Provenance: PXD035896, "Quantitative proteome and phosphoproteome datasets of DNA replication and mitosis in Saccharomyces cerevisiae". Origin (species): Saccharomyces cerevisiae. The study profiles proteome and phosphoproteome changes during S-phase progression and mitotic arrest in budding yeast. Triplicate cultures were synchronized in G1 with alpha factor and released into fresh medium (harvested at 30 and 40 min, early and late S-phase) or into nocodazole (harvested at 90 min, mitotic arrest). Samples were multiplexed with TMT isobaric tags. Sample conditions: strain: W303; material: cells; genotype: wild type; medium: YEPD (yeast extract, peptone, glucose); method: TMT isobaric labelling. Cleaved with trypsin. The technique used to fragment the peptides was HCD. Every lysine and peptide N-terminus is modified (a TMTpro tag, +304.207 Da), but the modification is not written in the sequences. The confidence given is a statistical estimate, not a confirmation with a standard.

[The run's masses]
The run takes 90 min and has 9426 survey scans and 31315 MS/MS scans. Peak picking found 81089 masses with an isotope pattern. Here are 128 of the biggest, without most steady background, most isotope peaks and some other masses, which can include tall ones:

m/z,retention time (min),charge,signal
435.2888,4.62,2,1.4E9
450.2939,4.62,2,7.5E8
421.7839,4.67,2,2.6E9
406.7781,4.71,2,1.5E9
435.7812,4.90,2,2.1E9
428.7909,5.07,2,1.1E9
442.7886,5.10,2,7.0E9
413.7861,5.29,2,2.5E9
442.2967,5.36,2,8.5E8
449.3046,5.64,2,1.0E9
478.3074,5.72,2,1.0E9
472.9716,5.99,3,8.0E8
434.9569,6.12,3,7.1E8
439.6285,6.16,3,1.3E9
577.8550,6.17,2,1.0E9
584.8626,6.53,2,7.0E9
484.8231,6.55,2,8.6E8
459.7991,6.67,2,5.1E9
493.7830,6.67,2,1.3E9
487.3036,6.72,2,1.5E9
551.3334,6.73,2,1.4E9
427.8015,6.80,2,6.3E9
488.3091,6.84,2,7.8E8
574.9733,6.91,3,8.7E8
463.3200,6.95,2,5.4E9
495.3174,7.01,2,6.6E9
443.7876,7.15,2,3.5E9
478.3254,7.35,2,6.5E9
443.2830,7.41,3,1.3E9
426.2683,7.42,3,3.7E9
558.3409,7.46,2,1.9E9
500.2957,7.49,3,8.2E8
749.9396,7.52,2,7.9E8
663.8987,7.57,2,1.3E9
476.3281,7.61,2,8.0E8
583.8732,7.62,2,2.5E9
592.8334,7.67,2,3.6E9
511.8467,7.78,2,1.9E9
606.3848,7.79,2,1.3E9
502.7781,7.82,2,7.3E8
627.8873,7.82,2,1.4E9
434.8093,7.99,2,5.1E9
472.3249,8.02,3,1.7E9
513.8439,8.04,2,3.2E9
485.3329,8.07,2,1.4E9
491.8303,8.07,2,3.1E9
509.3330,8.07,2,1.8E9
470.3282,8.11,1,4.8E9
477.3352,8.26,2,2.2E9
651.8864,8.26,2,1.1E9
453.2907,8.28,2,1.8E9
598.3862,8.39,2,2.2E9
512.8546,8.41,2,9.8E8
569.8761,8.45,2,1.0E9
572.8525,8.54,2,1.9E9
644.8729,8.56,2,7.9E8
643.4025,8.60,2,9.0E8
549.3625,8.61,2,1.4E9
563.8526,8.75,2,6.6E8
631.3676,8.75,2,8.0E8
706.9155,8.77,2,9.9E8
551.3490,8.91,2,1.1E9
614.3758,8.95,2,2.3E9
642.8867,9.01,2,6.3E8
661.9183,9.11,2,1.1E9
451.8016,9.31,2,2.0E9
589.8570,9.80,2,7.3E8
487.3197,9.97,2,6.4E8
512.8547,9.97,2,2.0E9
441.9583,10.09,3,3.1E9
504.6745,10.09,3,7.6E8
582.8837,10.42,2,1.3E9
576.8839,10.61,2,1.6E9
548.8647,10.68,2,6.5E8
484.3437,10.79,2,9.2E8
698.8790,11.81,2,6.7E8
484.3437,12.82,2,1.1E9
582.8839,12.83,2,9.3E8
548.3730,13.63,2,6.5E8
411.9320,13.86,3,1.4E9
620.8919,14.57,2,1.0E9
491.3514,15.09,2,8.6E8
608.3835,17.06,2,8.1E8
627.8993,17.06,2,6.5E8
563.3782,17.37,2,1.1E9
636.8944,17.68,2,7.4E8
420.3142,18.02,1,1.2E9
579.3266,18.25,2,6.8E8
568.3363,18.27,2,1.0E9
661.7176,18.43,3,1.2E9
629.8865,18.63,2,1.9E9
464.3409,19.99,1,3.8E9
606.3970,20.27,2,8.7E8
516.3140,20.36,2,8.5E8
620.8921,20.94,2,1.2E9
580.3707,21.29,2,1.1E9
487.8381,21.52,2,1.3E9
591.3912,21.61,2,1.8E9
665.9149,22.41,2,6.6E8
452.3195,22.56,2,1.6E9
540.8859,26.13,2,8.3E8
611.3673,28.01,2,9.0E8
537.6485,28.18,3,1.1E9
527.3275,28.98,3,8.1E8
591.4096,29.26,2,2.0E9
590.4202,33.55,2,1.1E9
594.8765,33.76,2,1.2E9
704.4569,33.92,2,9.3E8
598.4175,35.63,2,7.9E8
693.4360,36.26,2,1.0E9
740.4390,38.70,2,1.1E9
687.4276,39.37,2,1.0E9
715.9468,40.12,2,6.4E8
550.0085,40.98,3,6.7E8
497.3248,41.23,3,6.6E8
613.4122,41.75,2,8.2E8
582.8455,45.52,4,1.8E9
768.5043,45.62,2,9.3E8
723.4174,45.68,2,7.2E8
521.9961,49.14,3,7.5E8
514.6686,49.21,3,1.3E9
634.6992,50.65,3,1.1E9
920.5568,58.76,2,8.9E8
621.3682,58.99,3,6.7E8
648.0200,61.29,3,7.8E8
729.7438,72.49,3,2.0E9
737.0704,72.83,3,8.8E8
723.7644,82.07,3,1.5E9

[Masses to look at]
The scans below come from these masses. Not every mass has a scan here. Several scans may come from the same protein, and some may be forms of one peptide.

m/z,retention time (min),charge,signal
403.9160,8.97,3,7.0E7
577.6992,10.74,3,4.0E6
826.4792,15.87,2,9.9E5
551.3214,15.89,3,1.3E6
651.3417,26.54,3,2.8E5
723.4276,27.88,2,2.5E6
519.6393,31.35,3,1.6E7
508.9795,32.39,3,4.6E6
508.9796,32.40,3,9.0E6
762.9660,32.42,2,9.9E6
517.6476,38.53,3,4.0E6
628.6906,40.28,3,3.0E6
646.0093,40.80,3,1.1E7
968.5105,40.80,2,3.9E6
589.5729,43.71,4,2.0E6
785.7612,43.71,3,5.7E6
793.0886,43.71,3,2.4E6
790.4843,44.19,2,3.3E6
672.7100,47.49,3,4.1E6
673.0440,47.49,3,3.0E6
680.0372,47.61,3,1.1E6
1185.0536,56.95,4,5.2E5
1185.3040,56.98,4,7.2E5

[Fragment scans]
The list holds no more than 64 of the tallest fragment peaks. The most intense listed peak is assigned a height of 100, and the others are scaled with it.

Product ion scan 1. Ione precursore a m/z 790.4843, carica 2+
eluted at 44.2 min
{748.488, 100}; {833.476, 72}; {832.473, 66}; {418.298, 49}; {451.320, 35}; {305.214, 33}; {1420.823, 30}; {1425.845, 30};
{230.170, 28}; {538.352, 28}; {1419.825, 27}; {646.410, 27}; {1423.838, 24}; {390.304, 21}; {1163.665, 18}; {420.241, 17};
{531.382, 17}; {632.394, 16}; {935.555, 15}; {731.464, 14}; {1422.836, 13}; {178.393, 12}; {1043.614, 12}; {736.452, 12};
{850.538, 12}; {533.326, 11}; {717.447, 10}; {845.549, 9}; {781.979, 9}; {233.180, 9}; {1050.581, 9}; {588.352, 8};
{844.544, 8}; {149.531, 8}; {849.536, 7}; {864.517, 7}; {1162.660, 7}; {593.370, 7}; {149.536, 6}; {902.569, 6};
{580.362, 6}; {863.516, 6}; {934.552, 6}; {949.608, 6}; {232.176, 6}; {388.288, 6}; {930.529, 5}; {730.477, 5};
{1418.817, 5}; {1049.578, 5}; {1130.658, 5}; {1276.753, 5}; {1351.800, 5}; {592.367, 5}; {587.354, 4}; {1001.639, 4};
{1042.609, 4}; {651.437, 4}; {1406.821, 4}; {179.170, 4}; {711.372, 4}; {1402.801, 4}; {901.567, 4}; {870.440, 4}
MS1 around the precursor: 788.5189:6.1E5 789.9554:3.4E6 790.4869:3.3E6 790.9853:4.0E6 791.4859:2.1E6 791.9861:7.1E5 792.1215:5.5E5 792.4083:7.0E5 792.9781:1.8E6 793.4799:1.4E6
Assigned peaks:
451.320: y1
538.352: y2
651.437: y3
748.488: y4
863.516: y5
934.552: y6
1049.578: y7
1162.660: y8
418.298: b1
531.382: b2
646.410: b3
717.447: b4
832.473: b5
1042.609: b7
730.477: y4-18
731.464: y4-17
390.304: a1
305.214: whole tag
Top hit: ILDADPLSK (secure)

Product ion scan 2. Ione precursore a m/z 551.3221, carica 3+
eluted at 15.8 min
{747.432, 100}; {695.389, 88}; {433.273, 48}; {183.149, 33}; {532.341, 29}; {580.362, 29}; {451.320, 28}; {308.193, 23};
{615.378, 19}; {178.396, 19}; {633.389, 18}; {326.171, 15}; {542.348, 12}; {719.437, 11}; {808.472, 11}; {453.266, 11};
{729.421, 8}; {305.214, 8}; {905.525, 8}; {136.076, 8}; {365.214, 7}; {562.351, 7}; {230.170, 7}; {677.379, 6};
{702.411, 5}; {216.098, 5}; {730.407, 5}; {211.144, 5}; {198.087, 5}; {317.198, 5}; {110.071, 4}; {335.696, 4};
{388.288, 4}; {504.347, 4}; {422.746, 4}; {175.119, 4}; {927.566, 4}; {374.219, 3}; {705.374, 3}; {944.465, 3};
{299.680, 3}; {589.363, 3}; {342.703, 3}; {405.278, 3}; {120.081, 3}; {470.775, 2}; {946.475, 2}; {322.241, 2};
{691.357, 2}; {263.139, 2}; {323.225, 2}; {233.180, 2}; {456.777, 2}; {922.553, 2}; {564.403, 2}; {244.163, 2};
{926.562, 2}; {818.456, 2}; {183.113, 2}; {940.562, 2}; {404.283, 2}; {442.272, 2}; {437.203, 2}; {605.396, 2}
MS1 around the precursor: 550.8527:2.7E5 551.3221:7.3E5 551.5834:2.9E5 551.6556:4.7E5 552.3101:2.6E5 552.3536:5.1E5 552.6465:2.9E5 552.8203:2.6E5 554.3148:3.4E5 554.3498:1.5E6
Assigned peaks:
451.320: y1
580.362: y2
695.389: y3
808.472: y4
905.525: y5
453.266: y5^2+
433.273: b1
532.341: b2
633.389: b3
747.432: b4
562.351: y2-18
677.379: y3-18
615.378: b3-18
729.421: b4-18
730.407: b4-17
405.278: a1
504.347: a2
605.396: a3
719.437: a4
183.149: internal PI-28
198.087: internal TN-18
211.144: internal PI
216.098: internal TN
326.171: internal PID
305.214: whole tag
Top hit: QVTNPIDEK (secure)

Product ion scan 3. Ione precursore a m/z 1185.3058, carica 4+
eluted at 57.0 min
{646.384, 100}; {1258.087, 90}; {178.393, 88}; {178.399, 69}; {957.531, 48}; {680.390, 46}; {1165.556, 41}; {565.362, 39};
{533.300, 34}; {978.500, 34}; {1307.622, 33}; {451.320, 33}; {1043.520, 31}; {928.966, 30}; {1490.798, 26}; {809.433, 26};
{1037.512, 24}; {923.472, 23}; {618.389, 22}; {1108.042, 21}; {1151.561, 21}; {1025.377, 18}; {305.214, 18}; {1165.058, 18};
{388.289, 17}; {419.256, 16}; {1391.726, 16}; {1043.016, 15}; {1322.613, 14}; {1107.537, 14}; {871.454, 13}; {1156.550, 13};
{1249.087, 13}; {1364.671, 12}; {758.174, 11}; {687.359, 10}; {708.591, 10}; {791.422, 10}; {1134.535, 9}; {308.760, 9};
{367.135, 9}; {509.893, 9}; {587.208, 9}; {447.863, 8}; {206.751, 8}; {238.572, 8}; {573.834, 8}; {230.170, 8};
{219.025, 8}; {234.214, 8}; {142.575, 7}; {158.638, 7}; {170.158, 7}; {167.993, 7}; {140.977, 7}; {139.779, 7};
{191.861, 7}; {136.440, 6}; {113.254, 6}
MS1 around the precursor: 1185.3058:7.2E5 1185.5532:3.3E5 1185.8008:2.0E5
Assigned peaks:
451.320: y1
565.362: y2
680.390: y3
809.433: y4
923.472: y5
1037.512: y6
1151.561: y7
1322.613: y9
419.256: b1
533.300: b2
646.384: b3
957.531: b6
1391.726: b9
1490.798: b10
871.454: b12^2+
928.966: b13^2+
978.500: b14^2+
1043.016: b15^2+
1107.537: b16^2+
1165.058: b17^2+
1258.087: b19^2+
1307.622: b20^2+
791.422: y4-18
1134.535: y7-17
1156.550: b17-17^2+
1249.087: b19-18^2+
618.389: a3
367.135: internal HND
305.214: whole tag
1043.520: b15^2+ M+1
1108.042: b16^2+ M+1
1165.556: b17^2+ M+1
Top hit: NNIPVDWTFVHNDVEEDADVINTDENNGNNNNEDNK via the M+2 peak (probable); alternatively NNIPVDWTFVHNDVEEDADVINTDENN[Deamidated]GNNNNEDNK via the M+1 peak (outside chance)

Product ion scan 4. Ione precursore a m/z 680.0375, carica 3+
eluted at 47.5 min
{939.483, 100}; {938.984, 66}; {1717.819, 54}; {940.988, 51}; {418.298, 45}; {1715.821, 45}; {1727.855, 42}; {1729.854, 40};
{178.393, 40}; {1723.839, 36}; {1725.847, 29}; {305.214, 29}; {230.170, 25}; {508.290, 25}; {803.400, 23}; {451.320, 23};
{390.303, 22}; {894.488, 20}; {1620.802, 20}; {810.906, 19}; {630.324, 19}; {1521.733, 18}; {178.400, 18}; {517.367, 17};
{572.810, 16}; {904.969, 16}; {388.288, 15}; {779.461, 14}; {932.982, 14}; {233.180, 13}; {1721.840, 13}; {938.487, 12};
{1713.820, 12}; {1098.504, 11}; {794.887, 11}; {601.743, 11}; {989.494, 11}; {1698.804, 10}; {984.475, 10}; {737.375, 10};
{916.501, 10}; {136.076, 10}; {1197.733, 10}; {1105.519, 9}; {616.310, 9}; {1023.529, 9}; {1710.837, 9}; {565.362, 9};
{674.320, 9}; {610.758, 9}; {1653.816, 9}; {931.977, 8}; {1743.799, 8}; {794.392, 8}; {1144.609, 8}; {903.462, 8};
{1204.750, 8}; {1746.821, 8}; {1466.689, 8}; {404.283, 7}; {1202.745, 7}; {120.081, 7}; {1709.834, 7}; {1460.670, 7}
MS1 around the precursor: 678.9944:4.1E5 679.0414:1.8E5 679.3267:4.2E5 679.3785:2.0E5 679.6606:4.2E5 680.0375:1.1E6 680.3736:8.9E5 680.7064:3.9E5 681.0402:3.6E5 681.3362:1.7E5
Assigned peaks:
451.320: y1
565.362: y2
916.501: y5
508.290: y6^2+
1144.609: y7
572.810: y7^2+
630.324: y8^2+
1521.733: y10
1620.802: y11
810.906: y11^2+
418.298: b1
517.367: b2
779.461: b4
894.488: b5
1023.529: b6
390.303: a1
120.081: F immonium
305.214: whole tag
Top hit: IVFDDEVSIENK, carrying a sodium ion in place of a proton (+21.982 Da) at an undetermined site (probable)

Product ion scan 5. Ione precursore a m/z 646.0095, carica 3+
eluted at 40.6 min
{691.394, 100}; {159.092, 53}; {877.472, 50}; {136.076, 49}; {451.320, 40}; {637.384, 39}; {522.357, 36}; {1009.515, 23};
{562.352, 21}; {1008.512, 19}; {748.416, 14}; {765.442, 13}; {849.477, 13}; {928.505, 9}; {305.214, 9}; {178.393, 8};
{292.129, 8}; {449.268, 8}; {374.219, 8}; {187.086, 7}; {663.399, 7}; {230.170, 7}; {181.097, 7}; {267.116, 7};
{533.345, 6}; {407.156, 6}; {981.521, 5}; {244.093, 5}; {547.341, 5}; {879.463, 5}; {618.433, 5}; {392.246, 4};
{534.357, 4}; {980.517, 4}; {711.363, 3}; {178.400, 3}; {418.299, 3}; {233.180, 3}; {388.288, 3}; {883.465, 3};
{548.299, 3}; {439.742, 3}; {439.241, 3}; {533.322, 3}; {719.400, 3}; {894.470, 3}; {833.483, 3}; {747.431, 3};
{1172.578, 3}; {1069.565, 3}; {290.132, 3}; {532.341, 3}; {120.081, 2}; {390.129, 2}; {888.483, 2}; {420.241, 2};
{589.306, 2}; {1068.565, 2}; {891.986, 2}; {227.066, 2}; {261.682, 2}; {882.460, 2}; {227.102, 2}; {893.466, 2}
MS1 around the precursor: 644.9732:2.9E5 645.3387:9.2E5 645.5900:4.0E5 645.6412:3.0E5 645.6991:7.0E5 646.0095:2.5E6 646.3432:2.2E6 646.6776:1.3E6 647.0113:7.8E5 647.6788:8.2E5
Assigned peaks:
451.320: y1
522.357: y2
261.682: y2^2+
637.384: y3
765.442: y4
928.505: y5
392.246: b1
449.268: b2
562.352: b3
691.394: b4
877.472: b5
1008.512: b6
747.431: y4-18
748.416: y4-17
374.219: y4-18^2+
534.357: a3
663.399: a4
849.477: a5
980.517: a6
244.093: internal QD
292.129: internal YQ
407.156: internal YQD
136.076: Y immonium
159.092: W immonium
305.214: whole tag
1009.515: b6 M+1
Top hit: SGLEWMYQDAK (secure)

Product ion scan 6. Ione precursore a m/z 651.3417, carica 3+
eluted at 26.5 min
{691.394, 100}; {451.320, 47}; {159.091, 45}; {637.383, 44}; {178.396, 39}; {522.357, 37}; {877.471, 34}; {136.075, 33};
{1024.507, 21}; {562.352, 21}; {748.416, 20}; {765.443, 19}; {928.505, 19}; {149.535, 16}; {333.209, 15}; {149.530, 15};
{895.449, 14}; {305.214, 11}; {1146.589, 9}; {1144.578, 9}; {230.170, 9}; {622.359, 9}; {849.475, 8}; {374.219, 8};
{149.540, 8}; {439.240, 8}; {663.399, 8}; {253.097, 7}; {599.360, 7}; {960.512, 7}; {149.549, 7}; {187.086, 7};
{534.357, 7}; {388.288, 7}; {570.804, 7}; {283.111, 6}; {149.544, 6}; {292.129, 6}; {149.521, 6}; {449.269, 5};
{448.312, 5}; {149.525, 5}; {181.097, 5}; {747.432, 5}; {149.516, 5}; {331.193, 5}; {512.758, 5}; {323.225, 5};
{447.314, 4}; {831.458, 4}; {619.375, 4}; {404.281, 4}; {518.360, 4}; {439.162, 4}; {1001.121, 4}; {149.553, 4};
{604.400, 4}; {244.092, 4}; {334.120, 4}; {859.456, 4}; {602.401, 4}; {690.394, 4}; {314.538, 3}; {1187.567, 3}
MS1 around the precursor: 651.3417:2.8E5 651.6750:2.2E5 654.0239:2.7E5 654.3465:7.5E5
Against scan 5, this peptide measures about 16.00 Da heavier. The peaks in common include scan 5's b3, b4, b5, y1, y2, y3, y4 and y5. Moved by the same mass: scan 5's b6 to 1024.507.
Assigned peaks:
451.320: y1
522.357: y2
637.383: y3
765.443: y4
928.505: y5
449.269: b2
562.352: b3
691.394: b4
877.471: b5
1024.507: b6
1187.567: b7
619.375: y3-18
747.432: y4-18
748.416: y4-17
374.219: y4-18^2+
859.456: b5-18
960.512: b6-64
534.357: a3
663.399: a4
849.475: a5
244.092: internal QD
292.129: internal YQ
334.120: internal WM[Oxidation]
439.162: internal M[Oxidation]YQ
136.075: Y immonium
159.091: W immonium
305.214: whole tag
Top hit: SGLEWM[Oxidation]YQDAK (secure)

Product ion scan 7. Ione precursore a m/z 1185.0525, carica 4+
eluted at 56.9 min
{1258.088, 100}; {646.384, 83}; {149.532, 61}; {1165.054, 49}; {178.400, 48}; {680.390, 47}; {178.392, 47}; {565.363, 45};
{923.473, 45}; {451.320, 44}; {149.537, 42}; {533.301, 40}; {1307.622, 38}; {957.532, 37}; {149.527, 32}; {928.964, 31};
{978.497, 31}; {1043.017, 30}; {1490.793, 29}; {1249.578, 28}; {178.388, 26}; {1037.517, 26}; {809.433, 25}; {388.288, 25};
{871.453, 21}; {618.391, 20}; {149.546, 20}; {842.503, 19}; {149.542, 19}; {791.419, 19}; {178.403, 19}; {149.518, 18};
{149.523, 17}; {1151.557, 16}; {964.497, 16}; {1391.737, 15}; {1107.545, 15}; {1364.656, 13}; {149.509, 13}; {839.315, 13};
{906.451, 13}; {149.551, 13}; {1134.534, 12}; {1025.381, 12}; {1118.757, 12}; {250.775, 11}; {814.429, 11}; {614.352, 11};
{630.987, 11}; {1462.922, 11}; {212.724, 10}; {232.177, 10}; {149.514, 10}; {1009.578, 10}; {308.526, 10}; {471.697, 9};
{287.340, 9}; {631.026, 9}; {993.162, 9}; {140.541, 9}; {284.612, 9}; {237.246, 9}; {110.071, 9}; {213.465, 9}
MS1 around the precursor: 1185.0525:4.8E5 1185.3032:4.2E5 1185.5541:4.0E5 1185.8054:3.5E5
Assigned peaks:
451.320: y1
565.363: y2
680.390: y3
809.433: y4
923.473: y5
1037.517: y6
1151.557: y7
533.301: b2
646.384: b3
842.503: b5
957.532: b6
1391.737: b9
1490.793: b10
814.429: b11^2+
871.453: b12^2+
928.964: b13^2+
978.497: b14^2+
1043.017: b15^2+
1107.545: b16^2+
1165.054: b17^2+
1258.088: b19^2+
1307.622: b20^2+
791.419: y4-18
906.451: y5-17
1134.534: y7-17
1249.578: b19-17^2+
618.391: a3
110.071: H immonium
Top hit: NNIPVDWTFVHNDVEEDADVINTDENNGNNNNEDNK via the M+1 peak (probable); alternatively NNIPVDWTFVHNDVEEDADVINTDENN[Deamidated]GNNNNEDNK (outside chance)

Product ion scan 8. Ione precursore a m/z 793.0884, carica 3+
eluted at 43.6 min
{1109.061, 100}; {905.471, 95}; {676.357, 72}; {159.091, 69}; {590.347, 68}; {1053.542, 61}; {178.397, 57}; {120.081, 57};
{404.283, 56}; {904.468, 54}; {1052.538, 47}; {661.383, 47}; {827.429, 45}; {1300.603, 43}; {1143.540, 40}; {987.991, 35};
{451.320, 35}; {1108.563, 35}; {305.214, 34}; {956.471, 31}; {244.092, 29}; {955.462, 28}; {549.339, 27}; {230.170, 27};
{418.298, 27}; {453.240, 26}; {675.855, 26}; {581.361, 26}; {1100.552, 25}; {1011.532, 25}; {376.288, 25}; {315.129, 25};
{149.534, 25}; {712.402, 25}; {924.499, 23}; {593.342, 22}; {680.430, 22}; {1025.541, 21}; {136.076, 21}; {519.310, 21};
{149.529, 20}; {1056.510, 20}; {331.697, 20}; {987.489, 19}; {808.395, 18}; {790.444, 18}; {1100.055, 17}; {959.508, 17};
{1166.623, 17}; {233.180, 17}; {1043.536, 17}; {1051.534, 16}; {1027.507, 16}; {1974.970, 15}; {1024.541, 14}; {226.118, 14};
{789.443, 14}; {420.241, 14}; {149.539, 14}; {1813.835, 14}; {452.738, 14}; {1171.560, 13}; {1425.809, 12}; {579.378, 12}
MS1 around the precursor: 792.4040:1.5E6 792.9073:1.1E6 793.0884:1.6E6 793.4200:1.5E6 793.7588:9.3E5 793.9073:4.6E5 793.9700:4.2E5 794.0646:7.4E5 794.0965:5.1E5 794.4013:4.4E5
Assigned peaks: none
Top hit: no reliable match

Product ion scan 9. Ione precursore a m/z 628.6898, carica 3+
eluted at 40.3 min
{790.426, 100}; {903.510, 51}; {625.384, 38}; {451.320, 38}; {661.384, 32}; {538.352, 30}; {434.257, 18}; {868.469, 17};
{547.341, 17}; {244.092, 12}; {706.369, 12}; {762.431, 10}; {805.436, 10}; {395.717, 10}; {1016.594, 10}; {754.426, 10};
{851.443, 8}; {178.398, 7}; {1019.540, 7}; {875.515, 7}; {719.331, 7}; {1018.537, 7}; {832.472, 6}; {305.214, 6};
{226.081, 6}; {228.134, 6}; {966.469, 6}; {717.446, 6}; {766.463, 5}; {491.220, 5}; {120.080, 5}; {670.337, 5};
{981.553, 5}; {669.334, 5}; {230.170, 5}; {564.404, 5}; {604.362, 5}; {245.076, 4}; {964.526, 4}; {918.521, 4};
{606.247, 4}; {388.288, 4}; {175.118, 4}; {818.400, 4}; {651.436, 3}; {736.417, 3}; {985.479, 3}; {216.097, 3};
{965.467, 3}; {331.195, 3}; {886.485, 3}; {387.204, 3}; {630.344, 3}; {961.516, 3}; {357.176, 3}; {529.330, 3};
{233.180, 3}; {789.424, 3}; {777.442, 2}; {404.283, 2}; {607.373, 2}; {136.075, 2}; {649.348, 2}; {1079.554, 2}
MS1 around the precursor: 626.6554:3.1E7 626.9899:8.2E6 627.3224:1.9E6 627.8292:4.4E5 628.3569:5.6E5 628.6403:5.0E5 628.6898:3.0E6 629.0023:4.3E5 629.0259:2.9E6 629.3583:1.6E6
Assigned peaks:
451.320: y1
538.352: y2
625.384: y3
754.426: y4
868.469: y5
981.553: y6
434.257: b1
547.341: b2
661.384: b3
790.426: b4
903.510: b5
1016.594: b6
607.373: y3-18
736.417: y4-18
851.443: y5-17
964.526: y6-17
529.330: b2-18
886.485: b5-17
762.431: a4
875.515: a5
216.097: internal NE-28
226.081: internal NE-18
228.134: internal LN
244.092: internal NE
357.176: internal LNE
305.214: whole tag
Top hit: ELNELLNESSK (secure)

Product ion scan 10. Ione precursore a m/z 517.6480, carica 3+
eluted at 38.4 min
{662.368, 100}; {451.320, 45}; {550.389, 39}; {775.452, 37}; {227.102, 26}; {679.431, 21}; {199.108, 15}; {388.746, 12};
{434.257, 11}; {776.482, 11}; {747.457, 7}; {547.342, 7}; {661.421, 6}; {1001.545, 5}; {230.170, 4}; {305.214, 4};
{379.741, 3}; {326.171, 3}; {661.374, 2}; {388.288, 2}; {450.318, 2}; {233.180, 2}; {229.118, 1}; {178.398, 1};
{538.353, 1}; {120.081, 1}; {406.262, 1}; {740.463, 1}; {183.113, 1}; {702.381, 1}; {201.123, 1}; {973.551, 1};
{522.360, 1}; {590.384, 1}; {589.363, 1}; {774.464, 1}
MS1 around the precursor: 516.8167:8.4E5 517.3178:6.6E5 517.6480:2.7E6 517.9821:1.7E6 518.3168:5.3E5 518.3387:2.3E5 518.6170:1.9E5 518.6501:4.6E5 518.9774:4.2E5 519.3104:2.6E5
Assigned peaks:
451.320: y1
550.389: y2
679.431: y3
776.482: y4
388.746: y4^2+
434.257: b1
547.342: b2
662.368: b3
775.452: b4
1001.545: b6
661.421: y3-18
379.741: y4-18^2+
406.262: a1
747.457: a4
973.551: a6
199.108: internal PE-28
201.123: internal LD-28
227.102: internal PE
229.118: internal LD
326.171: internal DLP
305.214: whole tag
Top hit: ELDLPEVK (secure)

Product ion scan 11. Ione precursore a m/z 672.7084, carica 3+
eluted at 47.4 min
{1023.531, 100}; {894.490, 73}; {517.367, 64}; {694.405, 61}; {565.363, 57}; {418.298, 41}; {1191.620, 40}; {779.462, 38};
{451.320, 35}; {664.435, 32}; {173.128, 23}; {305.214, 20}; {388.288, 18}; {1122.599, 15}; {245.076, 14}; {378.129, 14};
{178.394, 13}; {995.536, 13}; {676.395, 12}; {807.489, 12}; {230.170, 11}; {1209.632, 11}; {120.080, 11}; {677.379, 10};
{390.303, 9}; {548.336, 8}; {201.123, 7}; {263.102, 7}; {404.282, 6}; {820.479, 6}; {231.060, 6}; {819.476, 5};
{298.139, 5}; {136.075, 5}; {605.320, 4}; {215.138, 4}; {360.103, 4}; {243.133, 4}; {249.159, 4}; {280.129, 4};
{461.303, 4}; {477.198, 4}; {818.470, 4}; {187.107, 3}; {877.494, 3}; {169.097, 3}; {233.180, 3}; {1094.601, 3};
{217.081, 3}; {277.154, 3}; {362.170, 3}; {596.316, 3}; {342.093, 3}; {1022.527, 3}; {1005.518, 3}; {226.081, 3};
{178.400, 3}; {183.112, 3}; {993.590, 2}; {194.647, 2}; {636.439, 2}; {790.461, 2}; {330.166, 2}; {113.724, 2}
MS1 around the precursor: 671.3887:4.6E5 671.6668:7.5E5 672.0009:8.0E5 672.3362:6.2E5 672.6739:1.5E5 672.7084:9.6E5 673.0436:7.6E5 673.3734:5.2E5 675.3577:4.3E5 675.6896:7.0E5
Against scan 4, this peptide measures about 21.99 Da lighter. The peaks in common include scan 4's b1, b2, b4, b5, b6, y1 and y2.
Assigned peaks:
451.320: y1
565.363: y2
694.405: y3
807.489: y4
993.590: y6
418.298: b1
517.367: b2
664.435: b3
779.462: b4
894.490: b5
1023.531: b6
1122.599: b7
1209.632: b8
548.336: y2-17
676.395: y3-18
677.379: y3-17
790.461: y4-17
877.494: y5-17
1005.518: b6-18
1191.620: b8-18
390.303: a1
636.439: a3
995.536: a6
1094.601: a7
169.097: internal VS-18
173.128: internal SI-28
183.112: internal SI-18
187.107: internal VS
201.123: internal SI
215.138: internal IE-28
217.081: internal DE-28
231.060: internal DD
243.133: internal IE
245.076: internal DE
263.102: internal FD
330.166: internal SIE
342.093: internal DDE-18
360.103: internal DDE
362.170: internal VFD
378.129: internal FDD
477.198: internal VFDD
120.080: F immonium
305.214: whole tag
Top hit: IVFDDEVSIENK (secure)

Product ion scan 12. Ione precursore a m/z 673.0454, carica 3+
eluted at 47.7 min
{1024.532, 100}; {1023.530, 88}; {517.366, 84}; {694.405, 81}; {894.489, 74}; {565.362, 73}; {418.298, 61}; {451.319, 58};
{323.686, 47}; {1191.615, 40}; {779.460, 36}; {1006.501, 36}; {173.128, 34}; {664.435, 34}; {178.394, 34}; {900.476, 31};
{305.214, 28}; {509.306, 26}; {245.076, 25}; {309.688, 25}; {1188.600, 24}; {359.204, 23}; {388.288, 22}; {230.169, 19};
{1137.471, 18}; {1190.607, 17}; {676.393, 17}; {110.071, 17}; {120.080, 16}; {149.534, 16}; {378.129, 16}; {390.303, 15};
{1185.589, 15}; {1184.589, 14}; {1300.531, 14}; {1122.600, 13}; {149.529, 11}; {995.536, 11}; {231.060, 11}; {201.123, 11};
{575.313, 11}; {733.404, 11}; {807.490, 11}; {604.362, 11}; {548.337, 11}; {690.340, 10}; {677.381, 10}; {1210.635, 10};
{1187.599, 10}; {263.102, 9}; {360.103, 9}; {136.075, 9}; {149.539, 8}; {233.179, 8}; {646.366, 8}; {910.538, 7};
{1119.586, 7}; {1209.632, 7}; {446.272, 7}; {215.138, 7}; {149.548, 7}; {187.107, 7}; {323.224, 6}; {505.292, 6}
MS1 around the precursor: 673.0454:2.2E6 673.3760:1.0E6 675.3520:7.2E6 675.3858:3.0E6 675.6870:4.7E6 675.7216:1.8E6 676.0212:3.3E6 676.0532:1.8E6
Assigned peaks:
451.319: y1
565.362: y2
694.405: y3
807.490: y4
418.298: b1
517.366: b2
664.435: b3
779.460: b4
894.489: b5
1023.530: b6
1122.600: b7
1209.632: b8
548.337: y2-17
676.393: y3-18
677.381: y3-17
1191.615: b8-18
390.303: a1
995.536: a6
173.128: internal SI-28
187.107: internal VS
201.123: internal SI
231.060: internal DD
245.076: internal DE
263.102: internal FD
360.103: internal DDE
378.129: internal FDD
120.080: F immonium
305.214: whole tag
1024.532: b6 M+1
1210.635: b8 M+1
Top hit: IVFDDEVSIENK via the M+1 peak (secure)

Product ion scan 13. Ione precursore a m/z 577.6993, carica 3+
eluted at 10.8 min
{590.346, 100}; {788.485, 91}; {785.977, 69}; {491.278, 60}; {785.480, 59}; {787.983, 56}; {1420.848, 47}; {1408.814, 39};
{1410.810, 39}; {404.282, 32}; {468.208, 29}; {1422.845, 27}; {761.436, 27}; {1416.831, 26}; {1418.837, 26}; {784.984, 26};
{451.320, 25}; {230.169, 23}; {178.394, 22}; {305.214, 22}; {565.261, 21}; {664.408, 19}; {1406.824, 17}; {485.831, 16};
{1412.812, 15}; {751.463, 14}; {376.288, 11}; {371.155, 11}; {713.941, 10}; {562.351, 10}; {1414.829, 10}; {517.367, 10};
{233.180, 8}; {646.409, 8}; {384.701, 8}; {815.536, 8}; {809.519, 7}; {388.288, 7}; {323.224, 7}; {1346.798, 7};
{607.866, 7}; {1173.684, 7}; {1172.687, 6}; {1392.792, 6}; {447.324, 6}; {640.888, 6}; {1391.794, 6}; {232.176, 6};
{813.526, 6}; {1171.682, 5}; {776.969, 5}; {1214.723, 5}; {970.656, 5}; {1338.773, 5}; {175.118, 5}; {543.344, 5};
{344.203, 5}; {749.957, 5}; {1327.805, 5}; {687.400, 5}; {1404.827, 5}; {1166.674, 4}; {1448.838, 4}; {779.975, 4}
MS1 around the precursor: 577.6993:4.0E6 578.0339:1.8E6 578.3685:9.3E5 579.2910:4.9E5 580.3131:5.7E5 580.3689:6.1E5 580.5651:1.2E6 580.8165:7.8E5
Assigned peaks:
451.320: y1
970.656: y3
485.831: y3^2+
543.344: y4^2+
1214.723: y5
607.866: y5^2+
1327.805: y6
664.408: y6^2+
404.282: b1
517.367: b2
646.409: b3
761.436: b4
640.888: b6^2+
376.288: a1
305.214: whole tag
Top hit: VIEDSKK (probable)

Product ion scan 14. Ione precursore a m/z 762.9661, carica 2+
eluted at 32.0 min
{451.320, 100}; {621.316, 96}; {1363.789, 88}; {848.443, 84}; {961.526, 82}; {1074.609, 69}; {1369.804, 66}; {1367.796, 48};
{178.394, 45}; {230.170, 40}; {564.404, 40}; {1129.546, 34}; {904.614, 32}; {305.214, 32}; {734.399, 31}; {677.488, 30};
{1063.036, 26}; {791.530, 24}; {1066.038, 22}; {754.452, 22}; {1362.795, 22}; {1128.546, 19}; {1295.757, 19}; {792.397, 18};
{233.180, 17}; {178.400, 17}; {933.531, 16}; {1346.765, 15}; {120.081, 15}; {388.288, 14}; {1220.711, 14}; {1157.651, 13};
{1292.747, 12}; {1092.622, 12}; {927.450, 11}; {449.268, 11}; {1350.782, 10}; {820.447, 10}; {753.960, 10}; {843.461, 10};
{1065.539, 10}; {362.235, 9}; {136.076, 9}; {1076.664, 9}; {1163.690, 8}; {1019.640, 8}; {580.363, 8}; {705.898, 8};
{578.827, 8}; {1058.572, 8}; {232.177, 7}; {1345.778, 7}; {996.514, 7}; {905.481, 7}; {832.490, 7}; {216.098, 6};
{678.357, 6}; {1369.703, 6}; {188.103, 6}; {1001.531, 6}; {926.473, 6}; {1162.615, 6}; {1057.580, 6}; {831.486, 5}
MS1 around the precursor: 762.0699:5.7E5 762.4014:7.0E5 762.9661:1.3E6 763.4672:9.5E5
Assigned peaks:
451.320: y1
564.404: y2
677.488: y3
791.530: y4
904.614: y5
1019.640: y6
1076.664: y7
1163.690: y8
362.235: b1
449.268: b2
621.316: b4
734.399: b5
848.443: b6
961.526: b7
1074.609: b8
1057.580: b8-17
820.447: a6
933.531: a7
753.960: parent-18^2+
754.452: parent-17^2+
305.214: whole tag
Top hit: GSGDLNLLK (secure)

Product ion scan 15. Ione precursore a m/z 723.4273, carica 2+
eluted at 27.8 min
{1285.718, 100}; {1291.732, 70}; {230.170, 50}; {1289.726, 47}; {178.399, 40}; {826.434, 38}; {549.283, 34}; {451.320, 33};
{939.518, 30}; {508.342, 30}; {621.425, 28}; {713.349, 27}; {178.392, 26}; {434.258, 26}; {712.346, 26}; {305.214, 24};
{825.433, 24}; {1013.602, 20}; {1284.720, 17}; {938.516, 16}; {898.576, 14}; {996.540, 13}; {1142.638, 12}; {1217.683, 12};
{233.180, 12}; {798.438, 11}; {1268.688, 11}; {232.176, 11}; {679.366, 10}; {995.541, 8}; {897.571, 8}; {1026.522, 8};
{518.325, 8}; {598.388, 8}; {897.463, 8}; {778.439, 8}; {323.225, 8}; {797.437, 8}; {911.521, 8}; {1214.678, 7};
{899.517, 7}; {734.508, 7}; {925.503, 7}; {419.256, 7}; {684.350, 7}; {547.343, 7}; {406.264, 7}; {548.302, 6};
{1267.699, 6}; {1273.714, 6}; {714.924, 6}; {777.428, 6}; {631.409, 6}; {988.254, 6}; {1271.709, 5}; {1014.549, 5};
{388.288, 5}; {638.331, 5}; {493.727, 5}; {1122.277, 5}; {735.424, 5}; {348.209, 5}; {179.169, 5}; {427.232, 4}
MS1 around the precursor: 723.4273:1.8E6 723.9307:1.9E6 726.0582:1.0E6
Assigned peaks:
451.320: y1
508.342: y2
621.425: y3
734.508: y4
897.571: y5
434.258: b1
549.283: b2
712.346: b3
825.433: b4
938.516: b5
995.541: b6
406.264: a1
684.350: a3
797.437: a4
305.214: whole tag
Top hit: EDYLLGK (secure)

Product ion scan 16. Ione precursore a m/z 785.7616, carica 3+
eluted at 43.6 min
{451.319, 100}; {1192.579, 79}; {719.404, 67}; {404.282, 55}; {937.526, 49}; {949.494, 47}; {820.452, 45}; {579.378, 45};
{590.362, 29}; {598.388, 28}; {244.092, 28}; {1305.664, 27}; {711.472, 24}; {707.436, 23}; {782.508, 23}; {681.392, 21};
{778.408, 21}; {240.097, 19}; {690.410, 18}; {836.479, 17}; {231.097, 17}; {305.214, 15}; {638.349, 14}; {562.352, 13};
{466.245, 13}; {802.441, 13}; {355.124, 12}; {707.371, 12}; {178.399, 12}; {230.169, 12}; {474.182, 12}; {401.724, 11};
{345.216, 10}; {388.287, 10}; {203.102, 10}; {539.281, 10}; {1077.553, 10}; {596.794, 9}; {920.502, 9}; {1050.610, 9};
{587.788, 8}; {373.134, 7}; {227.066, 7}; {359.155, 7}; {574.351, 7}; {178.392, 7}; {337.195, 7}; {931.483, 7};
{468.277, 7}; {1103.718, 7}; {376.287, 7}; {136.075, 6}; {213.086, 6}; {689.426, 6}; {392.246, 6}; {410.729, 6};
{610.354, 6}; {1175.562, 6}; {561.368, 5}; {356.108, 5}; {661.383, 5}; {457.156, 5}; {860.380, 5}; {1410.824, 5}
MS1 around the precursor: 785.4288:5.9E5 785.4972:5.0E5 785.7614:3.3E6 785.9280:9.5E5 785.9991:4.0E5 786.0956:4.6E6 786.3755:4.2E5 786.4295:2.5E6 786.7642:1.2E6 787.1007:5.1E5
Assigned peaks:
451.319: y1
579.378: y2
707.436: y3
836.479: y4
937.526: y5
1050.610: y6
404.282: b1
590.362: b2
719.404: b3
820.452: b4
949.494: b5
1077.553: b6
1192.579: b7
1305.664: b8
561.368: y2-18
562.352: y2-17
689.426: y3-18
690.410: y3-17
920.502: y5-17
802.441: b4-18
931.483: b5-18
1175.562: b7-17
376.287: a1
203.102: internal ET-28
213.086: internal ET-18
231.097: internal ET
244.092: internal QD
355.124: internal EQD-18
359.155: internal TEQ
373.134: internal EQD
474.182: internal TEQD
305.214: whole tag
Top hit: VWETEQDLITEQQK (secure)

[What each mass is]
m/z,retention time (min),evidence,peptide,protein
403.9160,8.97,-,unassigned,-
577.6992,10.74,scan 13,VIEDSKK,SER1
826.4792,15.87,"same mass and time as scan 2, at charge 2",QVTNPIDEK,RPA43
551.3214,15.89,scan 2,QVTNPIDEK,RPA43
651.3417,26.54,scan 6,SGLEWM[Oxidation]YQDAK,CWC25
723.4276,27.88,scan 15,EDYLLGK,CWC25
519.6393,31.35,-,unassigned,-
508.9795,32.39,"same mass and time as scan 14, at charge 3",GSGDLNLLK,CWC25
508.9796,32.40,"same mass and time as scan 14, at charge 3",GSGDLNLLK,CWC25
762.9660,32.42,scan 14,GSGDLNLLK,CWC25
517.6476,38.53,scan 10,ELDLPEVK,RPA43
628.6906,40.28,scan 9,ELNELLNESSK,CWC25
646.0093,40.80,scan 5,SGLEWMYQDAK,CWC25
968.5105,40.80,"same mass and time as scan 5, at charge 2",SGLEWMYQDAK,CWC25
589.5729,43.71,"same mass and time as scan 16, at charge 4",VWETEQDLITEQQK,CWC25
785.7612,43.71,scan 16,VWETEQDLITEQQK,CWC25
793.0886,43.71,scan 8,unassigned,-
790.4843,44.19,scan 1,ILDADPLSK,RPA43
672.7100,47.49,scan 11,IVFDDEVSIENK,RPA43
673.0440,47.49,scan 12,IVFDDEVSIENK via the M+1 peak,RPA43
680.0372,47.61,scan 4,"IVFDDEVSIENK, carrying a sodium ion in place of a proton (+21.982 Da) at an undetermined site",RPA43
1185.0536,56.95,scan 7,NNIPVDWTFVHNDVEEDADVINTDENNGNNNNEDNK via the M+1 peak,RPA43
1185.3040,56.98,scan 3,NNIPVDWTFVHNDVEEDADVINTDENNGNNNNEDNK via the M+2 peak,RPA43

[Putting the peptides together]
- Scans 1, 2, 3, 4, 7, 10, 11 and 12: 5 peptides of DNA-directed RNA polymerase I subunit RPA43 (RPA43, P46669). These scans cover residues 23-31, 89-97, 160-195, 278-289 and 294-301 of its 326 residues.
- Scans 5, 6, 9, 14, 15 and 16: 5 peptides of Pre-mRNA-splicing factor CWC25 (CWC25, P53854). These scans cover residues 2-10, 23-36, 49-59, 74-84 and 90-96 of its 179 residues.